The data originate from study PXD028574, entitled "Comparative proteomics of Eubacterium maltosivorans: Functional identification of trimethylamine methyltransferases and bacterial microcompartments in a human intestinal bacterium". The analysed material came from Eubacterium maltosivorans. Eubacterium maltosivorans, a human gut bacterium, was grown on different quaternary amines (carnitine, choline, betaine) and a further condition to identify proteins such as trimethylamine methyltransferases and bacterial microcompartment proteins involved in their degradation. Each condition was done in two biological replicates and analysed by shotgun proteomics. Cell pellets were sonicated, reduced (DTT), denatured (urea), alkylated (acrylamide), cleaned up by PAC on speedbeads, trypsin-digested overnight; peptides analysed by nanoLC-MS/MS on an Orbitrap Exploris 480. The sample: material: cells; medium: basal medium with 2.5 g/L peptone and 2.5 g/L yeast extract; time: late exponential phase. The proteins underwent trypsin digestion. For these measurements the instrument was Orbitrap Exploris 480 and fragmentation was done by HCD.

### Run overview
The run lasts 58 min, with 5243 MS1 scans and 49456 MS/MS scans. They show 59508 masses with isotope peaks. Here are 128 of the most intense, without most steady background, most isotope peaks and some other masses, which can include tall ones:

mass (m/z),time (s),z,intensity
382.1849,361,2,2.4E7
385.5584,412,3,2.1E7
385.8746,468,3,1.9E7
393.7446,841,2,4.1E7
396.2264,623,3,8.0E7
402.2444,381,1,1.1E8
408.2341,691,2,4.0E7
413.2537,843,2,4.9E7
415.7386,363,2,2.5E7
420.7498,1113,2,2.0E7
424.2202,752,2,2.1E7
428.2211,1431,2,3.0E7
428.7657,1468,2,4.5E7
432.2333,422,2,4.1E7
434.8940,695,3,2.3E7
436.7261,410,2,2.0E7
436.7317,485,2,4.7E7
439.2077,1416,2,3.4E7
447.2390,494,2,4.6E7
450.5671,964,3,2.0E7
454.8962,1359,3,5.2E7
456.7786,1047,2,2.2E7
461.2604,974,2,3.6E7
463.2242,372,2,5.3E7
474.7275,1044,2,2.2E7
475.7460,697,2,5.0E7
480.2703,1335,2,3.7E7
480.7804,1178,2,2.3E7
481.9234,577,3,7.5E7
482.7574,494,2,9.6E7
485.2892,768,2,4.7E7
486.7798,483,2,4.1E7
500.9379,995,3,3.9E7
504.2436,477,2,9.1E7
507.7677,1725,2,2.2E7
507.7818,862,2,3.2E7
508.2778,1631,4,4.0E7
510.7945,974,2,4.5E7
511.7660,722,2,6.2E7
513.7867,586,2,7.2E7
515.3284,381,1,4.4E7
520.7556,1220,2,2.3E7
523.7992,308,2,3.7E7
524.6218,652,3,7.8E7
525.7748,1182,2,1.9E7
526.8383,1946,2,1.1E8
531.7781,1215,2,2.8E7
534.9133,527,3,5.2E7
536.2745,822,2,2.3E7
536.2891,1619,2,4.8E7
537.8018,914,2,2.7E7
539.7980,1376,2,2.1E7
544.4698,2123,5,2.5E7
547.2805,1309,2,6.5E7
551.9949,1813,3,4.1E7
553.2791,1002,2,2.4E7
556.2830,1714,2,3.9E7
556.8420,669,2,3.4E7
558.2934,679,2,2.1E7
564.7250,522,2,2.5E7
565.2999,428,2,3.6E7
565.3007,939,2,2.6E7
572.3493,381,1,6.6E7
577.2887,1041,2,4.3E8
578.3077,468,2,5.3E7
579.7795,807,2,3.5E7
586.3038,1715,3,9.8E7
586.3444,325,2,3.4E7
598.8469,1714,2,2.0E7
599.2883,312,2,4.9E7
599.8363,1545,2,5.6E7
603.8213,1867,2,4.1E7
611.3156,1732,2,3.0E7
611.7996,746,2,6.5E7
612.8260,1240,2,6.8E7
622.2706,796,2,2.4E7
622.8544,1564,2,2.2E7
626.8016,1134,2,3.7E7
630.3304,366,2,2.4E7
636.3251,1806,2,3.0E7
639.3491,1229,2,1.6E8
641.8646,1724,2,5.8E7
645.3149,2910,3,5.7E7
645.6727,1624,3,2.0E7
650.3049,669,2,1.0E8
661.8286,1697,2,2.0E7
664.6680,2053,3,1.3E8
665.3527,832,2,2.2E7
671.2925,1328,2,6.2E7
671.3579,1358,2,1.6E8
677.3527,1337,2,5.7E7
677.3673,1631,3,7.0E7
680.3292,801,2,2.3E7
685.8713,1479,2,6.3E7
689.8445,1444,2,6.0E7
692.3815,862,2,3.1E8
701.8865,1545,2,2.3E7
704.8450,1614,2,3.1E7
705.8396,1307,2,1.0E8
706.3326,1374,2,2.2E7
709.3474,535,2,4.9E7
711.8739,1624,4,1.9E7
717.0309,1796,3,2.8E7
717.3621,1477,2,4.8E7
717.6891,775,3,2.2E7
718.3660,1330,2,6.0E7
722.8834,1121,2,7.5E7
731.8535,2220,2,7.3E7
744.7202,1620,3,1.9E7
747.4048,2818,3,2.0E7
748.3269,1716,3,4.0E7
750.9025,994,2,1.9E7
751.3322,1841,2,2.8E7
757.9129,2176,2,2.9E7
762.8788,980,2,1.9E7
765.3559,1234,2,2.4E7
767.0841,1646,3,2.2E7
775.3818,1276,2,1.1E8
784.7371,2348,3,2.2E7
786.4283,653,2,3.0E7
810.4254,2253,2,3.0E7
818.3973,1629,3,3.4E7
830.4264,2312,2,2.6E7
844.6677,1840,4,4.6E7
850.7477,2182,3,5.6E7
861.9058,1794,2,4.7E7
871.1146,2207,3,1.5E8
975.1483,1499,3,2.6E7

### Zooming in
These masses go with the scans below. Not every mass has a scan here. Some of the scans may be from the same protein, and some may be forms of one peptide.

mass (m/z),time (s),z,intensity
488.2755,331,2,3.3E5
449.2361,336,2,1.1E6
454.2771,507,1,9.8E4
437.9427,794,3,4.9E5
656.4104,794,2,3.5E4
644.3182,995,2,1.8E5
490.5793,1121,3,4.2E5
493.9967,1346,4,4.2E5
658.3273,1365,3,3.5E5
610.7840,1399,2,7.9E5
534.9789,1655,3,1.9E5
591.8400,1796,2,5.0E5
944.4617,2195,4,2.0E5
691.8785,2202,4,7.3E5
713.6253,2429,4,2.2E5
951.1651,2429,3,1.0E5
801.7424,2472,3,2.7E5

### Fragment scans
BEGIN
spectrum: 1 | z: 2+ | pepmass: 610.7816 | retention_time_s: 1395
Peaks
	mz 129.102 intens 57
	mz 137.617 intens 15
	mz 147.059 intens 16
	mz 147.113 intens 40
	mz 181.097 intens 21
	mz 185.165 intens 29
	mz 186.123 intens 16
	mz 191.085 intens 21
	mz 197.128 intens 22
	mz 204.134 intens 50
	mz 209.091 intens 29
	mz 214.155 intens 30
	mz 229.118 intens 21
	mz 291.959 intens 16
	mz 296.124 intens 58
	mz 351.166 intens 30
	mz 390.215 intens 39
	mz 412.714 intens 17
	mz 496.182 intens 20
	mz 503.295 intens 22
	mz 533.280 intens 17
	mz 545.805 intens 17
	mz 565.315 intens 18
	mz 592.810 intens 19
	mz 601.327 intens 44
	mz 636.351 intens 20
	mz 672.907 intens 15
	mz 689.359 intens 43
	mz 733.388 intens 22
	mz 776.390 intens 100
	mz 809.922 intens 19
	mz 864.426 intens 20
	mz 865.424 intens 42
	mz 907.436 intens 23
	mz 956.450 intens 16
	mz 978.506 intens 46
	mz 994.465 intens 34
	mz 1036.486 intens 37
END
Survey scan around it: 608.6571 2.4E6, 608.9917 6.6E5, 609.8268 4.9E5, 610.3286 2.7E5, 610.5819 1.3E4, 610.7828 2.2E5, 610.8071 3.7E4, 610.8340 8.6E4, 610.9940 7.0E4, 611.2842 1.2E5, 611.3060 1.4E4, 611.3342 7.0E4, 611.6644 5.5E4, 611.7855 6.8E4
Peak assignments: 129.102 y1-H2O+; 147.113 y1+; 186.123 y2-H2O+; 204.134 y2+; 209.091 b2-H2O+; 296.124 b3-H2O+; 390.215 y3+; 503.295 y4+; 689.359 y6+; 776.390 y7+; 907.436 y8+; 994.465 y9+
Candidates:
1) EPSMSGELWGK (prob. 99%)
Protein: Oleate hydratase (CPZ25_004205, A0A4V1GLQ0)

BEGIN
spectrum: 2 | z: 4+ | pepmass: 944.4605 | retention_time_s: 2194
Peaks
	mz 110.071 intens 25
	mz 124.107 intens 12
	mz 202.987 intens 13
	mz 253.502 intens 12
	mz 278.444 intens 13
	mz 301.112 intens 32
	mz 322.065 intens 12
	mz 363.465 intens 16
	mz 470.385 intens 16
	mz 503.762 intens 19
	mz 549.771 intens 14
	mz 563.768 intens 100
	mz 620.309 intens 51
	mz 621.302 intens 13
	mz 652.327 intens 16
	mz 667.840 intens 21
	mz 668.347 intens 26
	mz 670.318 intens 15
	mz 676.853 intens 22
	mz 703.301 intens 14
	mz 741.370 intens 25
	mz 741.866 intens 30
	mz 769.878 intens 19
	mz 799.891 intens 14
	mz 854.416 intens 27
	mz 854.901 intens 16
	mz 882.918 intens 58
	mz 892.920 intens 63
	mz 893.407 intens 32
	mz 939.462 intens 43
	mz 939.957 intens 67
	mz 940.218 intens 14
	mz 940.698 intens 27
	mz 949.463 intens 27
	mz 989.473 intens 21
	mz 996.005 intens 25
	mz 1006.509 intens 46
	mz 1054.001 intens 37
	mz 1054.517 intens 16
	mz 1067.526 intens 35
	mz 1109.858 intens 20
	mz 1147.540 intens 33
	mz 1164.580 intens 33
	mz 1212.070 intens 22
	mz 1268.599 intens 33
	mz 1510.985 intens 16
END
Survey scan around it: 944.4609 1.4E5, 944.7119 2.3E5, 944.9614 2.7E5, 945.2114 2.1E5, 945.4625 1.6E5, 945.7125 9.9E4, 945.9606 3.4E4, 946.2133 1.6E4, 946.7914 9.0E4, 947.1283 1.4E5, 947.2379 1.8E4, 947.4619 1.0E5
Peak assignments: 110.071 Imm-H; 301.112 b3+; 503.762 y8++; 563.768 b10++; 620.309 b11++; 652.327 y5+; 667.840 y12++; 668.347 b12-NH3++; 676.853 b12++; 741.370 b13++; 741.866 b13++ isotope; 769.878 b14++; 854.416 y16++; 882.918 y17++; 892.920 b16++; 939.462 y18++; 939.957 prec-H2O++++; 940.218 prec-NH3++++; 949.463 b17++; 989.473 b9+; 996.005 y19++; 1006.509 y8+; 1054.001 b20-H2O++; 1054.517 b20-NH3++; 1109.858 b32+++; 1147.540 y22++; 1164.580 y10+; 1212.070 y23++; 1268.599 y24++
Candidates:
1) DANFKGENIHILEGMDILGGSNDGIGTPEKGFVC[Propionamide]R (prob. 35%)
Protein: Oleate hydratase (CPZ25_004205, A0A4V1GLQ0), if the peptide is right

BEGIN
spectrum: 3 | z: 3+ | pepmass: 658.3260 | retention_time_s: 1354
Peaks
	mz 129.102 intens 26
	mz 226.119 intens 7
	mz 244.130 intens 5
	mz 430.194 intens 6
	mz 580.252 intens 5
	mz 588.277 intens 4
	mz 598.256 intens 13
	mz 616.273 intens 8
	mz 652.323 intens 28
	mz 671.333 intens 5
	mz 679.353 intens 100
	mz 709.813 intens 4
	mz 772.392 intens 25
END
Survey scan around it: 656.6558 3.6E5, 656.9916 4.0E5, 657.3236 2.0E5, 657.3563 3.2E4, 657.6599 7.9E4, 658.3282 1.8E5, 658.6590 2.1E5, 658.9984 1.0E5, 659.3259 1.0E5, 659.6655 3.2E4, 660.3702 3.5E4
Peak assignments: 244.130 internal DK; 430.194 b4+; 588.277 a5+; 598.256 b5-H2O+; 616.273 b5+; 652.323 prec-H2O+++; 679.353 y12++; 772.392 y13++
Candidates:
1) EGDKWPNIESANVAMRR (prob. 60%)
Protein: Isocitrate/isopropylmalate dehydrogenase family protein (CPZ25_000985, A0A4P9C3U4), if the peptide is right

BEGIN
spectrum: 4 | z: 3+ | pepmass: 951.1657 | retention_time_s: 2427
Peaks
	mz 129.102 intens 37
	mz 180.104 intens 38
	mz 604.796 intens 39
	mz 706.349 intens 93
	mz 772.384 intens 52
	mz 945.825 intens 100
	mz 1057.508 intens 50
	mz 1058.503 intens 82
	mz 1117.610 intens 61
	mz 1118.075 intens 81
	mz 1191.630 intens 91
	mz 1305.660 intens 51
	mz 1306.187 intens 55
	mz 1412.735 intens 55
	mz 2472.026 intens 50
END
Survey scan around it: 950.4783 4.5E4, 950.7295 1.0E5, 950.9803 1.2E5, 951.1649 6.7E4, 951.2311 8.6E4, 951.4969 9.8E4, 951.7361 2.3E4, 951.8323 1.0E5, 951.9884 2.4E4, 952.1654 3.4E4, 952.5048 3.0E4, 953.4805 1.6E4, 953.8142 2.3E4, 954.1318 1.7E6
Peak assignments: 706.349 y11++; 772.384 y5+; 1057.508 y8+; 1117.610 y19++
Candidates:
1) ELDLFANVRPVSVPEKGIDWTFYR (prob. 60%)
Protein: Isocitrate/isopropylmalate dehydrogenase family protein (CPZ25_000985, A0A4P9C3U4), if the peptide is right

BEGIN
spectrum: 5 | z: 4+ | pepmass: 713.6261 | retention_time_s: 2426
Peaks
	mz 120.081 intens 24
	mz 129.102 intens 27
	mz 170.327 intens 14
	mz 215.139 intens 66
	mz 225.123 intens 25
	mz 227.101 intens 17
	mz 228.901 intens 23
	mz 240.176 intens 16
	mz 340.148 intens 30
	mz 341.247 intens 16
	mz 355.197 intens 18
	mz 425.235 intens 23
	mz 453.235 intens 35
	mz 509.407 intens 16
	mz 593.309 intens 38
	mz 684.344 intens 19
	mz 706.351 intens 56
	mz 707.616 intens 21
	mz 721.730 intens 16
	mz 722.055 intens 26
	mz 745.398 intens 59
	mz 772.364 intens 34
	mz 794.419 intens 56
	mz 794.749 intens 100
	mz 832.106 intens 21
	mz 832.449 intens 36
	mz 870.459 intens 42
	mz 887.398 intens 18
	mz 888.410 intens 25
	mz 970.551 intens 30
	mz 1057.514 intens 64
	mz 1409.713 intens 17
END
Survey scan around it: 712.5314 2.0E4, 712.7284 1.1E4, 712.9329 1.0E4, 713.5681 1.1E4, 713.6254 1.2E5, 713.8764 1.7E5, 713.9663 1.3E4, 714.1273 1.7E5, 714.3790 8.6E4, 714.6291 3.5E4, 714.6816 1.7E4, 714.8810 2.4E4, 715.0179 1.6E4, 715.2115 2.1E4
Peak assignments: 120.081 Imm-F; 215.139 a2+; 225.123 b2-H2O+; 340.148 b3-H2O+; 355.197 internal PEK; 453.235 b4-H2O+; 593.309 y9++; 706.351 y11++; 721.730 y18+++; 745.398 y19+++; 772.364 y5+; 794.419 y20+++; 794.749 y20+++ isotope; 832.106 y21+++; 870.459 y22+++; 887.398 y6+; 1057.514 y8+
Candidates:
1) ELDLFANVRPVSVPEKGIDWTFYR (prob. 90%)
Protein: Isocitrate/isopropylmalate dehydrogenase family protein (CPZ25_000985, A0A4P9C3U4)

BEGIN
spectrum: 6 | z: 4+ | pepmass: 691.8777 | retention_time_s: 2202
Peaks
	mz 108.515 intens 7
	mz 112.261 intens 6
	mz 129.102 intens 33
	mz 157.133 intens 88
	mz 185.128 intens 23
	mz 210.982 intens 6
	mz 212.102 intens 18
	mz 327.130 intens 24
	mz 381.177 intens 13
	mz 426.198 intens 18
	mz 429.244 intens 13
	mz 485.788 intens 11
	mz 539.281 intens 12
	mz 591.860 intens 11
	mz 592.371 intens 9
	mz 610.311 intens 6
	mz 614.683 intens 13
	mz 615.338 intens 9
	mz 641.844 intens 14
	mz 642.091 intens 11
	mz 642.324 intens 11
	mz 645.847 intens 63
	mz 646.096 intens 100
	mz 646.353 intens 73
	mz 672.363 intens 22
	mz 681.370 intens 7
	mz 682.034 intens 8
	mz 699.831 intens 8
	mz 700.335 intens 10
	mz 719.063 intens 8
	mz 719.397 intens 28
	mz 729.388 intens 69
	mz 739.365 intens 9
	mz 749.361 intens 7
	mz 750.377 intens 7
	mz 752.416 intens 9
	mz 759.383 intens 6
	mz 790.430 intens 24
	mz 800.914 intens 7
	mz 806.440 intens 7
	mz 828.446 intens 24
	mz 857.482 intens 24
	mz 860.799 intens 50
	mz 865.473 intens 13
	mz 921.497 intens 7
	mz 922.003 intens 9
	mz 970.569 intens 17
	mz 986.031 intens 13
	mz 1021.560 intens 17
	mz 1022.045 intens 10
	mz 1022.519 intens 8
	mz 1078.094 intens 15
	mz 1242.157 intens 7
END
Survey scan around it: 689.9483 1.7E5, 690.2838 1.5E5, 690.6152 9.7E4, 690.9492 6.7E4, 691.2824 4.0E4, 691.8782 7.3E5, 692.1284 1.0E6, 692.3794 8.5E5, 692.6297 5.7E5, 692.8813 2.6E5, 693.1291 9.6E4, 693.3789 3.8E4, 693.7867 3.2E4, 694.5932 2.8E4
Peak assignments: 157.133 a2+; 185.128 b2+; 212.102 internal PN; 327.130 internal PND; 426.198 internal PNDV; 429.244 y8++; 485.788 y9++; 539.281 internal PNDVL; 591.860 y11++; 610.311 b6+; 614.683 y16+++; 645.847 y23++++; 646.096 y23++++ isotope; 646.353 y23++++ 2nd isotope; 672.363 y6+; 681.370 y18+++; 719.063 y19+++; 729.388 y7+; 790.430 y21+++; 800.914 y14++; 828.446 y22+++; 857.482 y8+; 860.799 y23+++; 921.497 y16++; 922.003 y16++ isotope; 970.569 y9+; 986.031 y17++; 1021.560 y18++; 1078.094 y19++; 1242.157 y22++
Candidates:
1) AIPNDVLAELKEC[Propionamide]DVILKGPTTTPR (prob. 70%)
Protein: Isocitrate/isopropylmalate dehydrogenase family protein (CPZ25_000985, A0A4P9C3U4), if the peptide is right

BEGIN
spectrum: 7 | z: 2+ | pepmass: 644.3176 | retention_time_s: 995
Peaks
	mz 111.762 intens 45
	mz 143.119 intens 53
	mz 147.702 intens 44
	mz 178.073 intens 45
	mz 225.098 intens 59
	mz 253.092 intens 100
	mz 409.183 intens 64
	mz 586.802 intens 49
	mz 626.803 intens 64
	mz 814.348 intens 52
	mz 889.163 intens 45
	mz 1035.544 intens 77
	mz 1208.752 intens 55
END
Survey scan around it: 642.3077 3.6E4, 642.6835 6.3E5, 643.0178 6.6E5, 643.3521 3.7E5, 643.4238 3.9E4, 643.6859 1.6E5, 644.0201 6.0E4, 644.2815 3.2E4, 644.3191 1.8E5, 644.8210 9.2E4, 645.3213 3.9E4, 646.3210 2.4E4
Peak assignments: 225.098 a2+; 253.092 b2+; 409.183 b4+; 586.802 y10++; 1035.544 y9+
Candidates:
1) DHGVQFEINTK (prob. 70%)
Protein: Oleate hydratase (CPZ25_004205, A0A4V1GLQ0), if the peptide is right

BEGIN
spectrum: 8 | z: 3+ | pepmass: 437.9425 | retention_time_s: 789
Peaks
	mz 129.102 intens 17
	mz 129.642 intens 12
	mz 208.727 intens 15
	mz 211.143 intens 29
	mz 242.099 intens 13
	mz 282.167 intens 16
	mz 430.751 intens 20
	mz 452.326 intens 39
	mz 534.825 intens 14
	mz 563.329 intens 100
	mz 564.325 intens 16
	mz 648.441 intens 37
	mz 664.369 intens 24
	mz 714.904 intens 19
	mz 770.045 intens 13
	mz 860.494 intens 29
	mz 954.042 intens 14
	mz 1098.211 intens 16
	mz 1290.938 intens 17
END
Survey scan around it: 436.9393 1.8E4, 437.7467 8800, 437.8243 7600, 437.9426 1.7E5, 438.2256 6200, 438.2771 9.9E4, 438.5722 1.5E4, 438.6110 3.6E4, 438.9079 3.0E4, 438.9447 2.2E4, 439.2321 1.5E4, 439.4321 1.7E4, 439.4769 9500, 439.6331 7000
Peak assignments: 211.143 internal PI; 282.167 y4++; 430.751 y7++; 452.326 b4+; 534.825 y9-H2O++; 563.329 y4+; 648.441 b6+; 664.369 y5+; 860.494 y7+
Candidates:
1) KPIIPVTPYKR (prob. 90%)
Protein: Oleate hydratase (CPZ25_004205, A0A4V1GLQ0)

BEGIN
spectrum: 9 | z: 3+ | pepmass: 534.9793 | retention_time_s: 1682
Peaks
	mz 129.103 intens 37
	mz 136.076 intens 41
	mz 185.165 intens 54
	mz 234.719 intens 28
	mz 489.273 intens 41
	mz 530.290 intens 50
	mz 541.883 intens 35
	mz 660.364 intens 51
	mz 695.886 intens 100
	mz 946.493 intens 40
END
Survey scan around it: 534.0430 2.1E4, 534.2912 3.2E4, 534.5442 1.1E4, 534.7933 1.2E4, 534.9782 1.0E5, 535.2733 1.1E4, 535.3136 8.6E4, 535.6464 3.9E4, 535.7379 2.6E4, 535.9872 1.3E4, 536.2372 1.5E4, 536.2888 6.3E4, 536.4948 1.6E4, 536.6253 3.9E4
Peak assignments: 185.165 a2+; 489.273 y4+; 530.290 y9++; 660.364 y11++; 695.886 y12++; 946.493 y8+
Candidates:
1) VLAFLLKDDVEKGR (prob. 90%)
Protein: Isocitrate/isopropylmalate dehydrogenase family protein (CPZ25_000985, A0A4P9C3U4)

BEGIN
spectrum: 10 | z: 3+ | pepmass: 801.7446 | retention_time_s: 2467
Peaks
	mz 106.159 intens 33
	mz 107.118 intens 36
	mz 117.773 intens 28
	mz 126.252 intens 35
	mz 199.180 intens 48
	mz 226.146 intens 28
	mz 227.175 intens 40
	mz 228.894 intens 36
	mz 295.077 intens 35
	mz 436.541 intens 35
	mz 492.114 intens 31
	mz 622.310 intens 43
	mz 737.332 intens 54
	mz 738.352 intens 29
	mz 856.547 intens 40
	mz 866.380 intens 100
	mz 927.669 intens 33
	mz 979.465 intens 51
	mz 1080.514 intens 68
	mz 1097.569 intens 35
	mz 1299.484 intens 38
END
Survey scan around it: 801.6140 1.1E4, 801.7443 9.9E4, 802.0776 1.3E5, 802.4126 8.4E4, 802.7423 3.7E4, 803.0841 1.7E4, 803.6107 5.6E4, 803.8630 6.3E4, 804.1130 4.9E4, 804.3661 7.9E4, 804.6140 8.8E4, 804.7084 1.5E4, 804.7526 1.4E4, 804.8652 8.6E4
Peak assignments: 199.180 a2+; 227.175 b2+; 622.310 y4+; 737.332 y5+; 866.380 y6+; 979.465 y7+; 1080.514 y8+
Candidates:
1) LLATPEKDLDNLTIEDWFNR (prob. 90%)
Protein: Oleate hydratase (CPZ25_004205, A0A4V1GLQ0)

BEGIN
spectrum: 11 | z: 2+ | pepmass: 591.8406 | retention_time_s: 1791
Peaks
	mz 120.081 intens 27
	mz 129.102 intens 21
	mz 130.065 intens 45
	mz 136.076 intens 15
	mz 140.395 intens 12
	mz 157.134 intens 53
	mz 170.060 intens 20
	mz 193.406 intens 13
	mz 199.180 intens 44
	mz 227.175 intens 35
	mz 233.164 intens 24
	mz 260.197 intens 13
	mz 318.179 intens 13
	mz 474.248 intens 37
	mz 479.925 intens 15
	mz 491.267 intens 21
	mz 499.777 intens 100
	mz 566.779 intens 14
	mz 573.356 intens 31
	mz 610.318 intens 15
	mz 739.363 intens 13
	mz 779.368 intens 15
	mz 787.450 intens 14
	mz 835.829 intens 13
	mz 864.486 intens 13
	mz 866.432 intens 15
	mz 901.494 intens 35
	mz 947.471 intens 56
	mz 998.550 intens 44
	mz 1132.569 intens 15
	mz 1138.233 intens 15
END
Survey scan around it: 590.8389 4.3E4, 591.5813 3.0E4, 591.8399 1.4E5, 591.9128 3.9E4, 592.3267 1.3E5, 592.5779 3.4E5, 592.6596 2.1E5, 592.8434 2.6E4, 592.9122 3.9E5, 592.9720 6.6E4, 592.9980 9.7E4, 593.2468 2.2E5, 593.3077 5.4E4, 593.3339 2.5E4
Peak assignments: 129.102 y1-H2O+; 157.134 a2+; 260.197 y2+; 491.267 y9-NH3++; 499.777 y9++; 573.356 y5+; 610.318 b6+; 787.450 y7+; 901.494 y8+; 998.550 y9+
Candidates:
1) AIPNDVLAELK (prob. 99%)
Protein: Isocitrate/isopropylmalate dehydrogenase family protein (CPZ25_000985, A0A4P9C3U4)

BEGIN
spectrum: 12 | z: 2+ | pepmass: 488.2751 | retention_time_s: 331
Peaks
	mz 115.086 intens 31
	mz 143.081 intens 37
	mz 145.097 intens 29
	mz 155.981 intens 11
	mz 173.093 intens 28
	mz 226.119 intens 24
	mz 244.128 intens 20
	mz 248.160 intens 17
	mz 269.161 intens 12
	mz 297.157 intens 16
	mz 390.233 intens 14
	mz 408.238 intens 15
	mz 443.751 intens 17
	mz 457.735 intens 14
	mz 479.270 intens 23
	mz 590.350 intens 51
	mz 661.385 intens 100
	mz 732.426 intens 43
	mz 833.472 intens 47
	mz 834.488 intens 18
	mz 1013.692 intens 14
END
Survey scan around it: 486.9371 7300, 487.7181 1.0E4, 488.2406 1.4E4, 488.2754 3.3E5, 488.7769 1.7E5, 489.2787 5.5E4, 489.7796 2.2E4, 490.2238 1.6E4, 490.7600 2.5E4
Peak assignments: 115.086 a2+; 143.081 b2+; 145.097 internal AT-CO; 173.093 internal AT; 226.119 b3-H2O+; 244.128 b3+; 248.160 y2+; 297.157 b4-H2O+; 390.233 y4+; 408.238 y9-H2O++; 443.751 y10-H2O++; 479.270 prec-H2O++; 590.350 y6+; 661.385 y7+; 732.426 y8+; 833.472 y9+
Candidates:
1) AATAATVAATK (prob. 99%)
Protein: Oleate hydratase (CPZ25_004205, A0A4V1GLQ0)

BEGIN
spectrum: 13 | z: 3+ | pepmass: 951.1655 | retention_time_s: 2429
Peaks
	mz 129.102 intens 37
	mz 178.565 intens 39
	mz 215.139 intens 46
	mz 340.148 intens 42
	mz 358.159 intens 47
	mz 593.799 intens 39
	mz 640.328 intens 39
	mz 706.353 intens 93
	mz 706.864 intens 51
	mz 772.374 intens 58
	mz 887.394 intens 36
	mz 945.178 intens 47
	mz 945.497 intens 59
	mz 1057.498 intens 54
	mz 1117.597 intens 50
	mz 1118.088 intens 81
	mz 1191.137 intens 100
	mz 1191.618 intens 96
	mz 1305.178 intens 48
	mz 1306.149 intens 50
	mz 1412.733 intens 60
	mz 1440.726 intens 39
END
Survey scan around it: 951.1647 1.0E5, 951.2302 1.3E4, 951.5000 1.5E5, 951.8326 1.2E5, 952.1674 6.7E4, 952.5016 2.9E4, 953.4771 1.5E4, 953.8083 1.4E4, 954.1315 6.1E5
The same neutral mass as scan 5, in a different charge state and at about the same time. Recurring here: scan 5's y5+, y6+, y8+ and y11++.
Peak assignments: 215.139 a2+; 340.148 b3-H2O+; 358.159 b3+; 640.328 internal PEKGID; 706.353 y11++; 772.374 y5+; 887.394 y6+; 945.178 prec-H2O+++; 945.497 prec-NH3+++; 1057.498 y8+; 1117.597 y19++; 1191.137 y20++; 1305.178 y22++
Candidates:
1) ELDLFANVRPVSVPEKGIDWTFYR (prob. 90%)
Protein: Isocitrate/isopropylmalate dehydrogenase family protein (CPZ25_000985, A0A4P9C3U4)

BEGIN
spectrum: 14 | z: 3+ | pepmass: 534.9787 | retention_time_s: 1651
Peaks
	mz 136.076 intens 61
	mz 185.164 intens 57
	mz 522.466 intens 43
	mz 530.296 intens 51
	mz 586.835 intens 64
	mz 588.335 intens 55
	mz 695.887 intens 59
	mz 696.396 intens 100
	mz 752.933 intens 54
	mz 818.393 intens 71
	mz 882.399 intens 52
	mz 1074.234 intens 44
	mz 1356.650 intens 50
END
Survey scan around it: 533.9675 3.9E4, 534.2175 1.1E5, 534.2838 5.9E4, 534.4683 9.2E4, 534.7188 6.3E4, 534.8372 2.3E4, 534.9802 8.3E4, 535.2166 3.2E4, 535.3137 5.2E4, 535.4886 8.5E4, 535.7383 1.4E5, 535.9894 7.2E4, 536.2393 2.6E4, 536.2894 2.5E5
Peak assignments: 185.164 a2+; 530.296 y9++; 586.835 y10++; 588.335 y5+; 695.887 y12++; 818.393 y7+
Candidates:
1) VLAFLLKDDVEKGR (prob. 90%)
Protein: Isocitrate/isopropylmalate dehydrogenase family protein (CPZ25_000985, A0A4P9C3U4)

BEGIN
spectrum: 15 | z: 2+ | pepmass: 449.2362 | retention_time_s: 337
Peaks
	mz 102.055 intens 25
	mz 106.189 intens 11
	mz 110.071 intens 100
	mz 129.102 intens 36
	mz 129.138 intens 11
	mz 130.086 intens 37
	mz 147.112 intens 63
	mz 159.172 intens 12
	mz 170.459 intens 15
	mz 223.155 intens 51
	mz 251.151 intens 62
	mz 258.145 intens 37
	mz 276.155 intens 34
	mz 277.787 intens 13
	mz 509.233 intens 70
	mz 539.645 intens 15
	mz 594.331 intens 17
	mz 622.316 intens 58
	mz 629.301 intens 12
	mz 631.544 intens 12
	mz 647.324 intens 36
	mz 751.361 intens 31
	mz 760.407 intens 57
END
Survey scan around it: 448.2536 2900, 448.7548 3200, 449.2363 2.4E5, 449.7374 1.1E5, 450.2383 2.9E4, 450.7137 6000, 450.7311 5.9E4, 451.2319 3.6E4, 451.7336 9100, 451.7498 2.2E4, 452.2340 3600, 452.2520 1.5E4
Peak assignments: 102.055 Imm-E; 110.071 Imm-H; 129.102 y1-H2O+; 130.086 y1-NH3+; 147.112 y1+; 223.155 a2+; 251.151 b2+; 258.145 y2-H2O+; 276.155 y2+; 509.233 b4+; 622.316 b5+; 647.324 y5+; 751.361 b6+; 760.407 y6+
Candidates:
1) HLEEIEK (prob. 98%)
Protein: Isocitrate/isopropylmalate dehydrogenase family protein (CPZ25_000985, A0A4P9C3U4)

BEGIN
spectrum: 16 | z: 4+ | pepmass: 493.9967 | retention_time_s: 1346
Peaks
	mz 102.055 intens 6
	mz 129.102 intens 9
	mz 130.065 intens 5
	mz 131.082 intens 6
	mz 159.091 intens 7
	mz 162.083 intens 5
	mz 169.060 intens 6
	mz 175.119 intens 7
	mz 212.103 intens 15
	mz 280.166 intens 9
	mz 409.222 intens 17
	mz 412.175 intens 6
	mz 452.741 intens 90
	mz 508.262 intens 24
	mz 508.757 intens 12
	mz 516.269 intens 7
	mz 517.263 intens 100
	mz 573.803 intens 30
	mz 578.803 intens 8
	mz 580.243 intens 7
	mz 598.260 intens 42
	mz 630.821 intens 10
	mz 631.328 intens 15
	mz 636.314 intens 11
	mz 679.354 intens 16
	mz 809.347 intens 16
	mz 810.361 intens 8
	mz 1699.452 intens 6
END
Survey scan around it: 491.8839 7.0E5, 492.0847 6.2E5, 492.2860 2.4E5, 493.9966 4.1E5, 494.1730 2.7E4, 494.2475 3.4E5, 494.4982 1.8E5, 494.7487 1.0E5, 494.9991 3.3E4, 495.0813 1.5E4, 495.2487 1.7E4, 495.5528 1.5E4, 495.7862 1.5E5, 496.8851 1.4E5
Peak assignments: 102.055 a1+; 159.091 Imm-W; 169.060 b2-H2O+; 175.119 y1+; 212.103 internal PN; 409.222 y7++; 412.175 b4-H2O+; 452.741 y8++; 508.262 y9-H2O++; 508.757 y9-NH3++; 516.269 y4-NH3+; 517.263 y9++; 573.803 y10++; 598.260 b5-H2O+; 630.821 y11++; 631.328 y11++ isotope; 679.354 y12++; 809.347 b7-H2O+
Candidates:
1) EGDKWPNIESANVAMRR (prob. 90%)
Protein: Isocitrate/isopropylmalate dehydrogenase family protein (CPZ25_000985, A0A4P9C3U4)

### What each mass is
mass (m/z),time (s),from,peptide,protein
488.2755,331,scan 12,AATAATVAATK,Oleate hydratase (A0A4V1GLQ0)
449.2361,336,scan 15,HLEEIEK,Isocitrate/isopropylmalate dehydrogenase family protein (A0A4P9C3U4)
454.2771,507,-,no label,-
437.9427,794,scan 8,KPIIPVTPYKR,Oleate hydratase (A0A4V1GLQ0)
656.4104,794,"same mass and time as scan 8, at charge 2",KPIIPVTPYKR,Oleate hydratase (A0A4V1GLQ0)
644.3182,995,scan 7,DHGVQFEINTK (uncertain),"Oleate hydratase (A0A4V1GLQ0), if the peptide is right"
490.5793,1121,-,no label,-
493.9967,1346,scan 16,EGDKWPNIESANVAMRR,Isocitrate/isopropylmalate dehydrogenase family protein (A0A4P9C3U4)
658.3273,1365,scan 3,EGDKWPNIESANVAMRR (uncertain),"Isocitrate/isopropylmalate dehydrogenase family protein (A0A4P9C3U4), if the peptide is right"
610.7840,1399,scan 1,EPSMSGELWGK,Oleate hydratase (A0A4V1GLQ0)
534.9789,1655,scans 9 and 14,VLAFLLKDDVEKGR,Isocitrate/isopropylmalate dehydrogenase family protein (A0A4P9C3U4)
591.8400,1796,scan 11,AIPNDVLAELK,Isocitrate/isopropylmalate dehydrogenase family protein (A0A4P9C3U4)
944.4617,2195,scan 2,DANFKGENIHILEGMDILGGSNDGIGTPEKGFVC[Propionamide]R (only a guess),"Oleate hydratase (A0A4V1GLQ0), if the peptide is right"
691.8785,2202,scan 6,AIPNDVLAELKEC[Propionamide]DVILKGPTTTPR (uncertain),"Isocitrate/isopropylmalate dehydrogenase family protein (A0A4P9C3U4), if the peptide is right"
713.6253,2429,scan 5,ELDLFANVRPVSVPEKGIDWTFYR,Isocitrate/isopropylmalate dehydrogenase family protein (A0A4P9C3U4)
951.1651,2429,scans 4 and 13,ELDLFANVRPVSVPEKGIDWTFYR,Isocitrate/isopropylmalate dehydrogenase family protein (A0A4P9C3U4)
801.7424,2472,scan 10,LLATPEKDLDNLTIEDWFNR,Oleate hydratase (A0A4V1GLQ0)

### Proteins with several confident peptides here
- Scans 1, 8, 10 and 12: 4 peptides of Oleate hydratase (CPZ25_004205, A0A4V1GLQ0). These scans cover residues 21-31, 183-202, 342-352 and 551-561 of its 575 residues. Scans 2 and 7 may belong here too.
- Scans 5, 9, 11, 13, 14, 15 and 16: 5 peptides of Isocitrate/isopropylmalate dehydrogenase family protein (CPZ25_000985, A0A4P9C3U4). These scans cover residues 5-11, 66-79, 99-109 and 124-164 of its 401 residues. Scans 3, 4 and 6 may belong here too.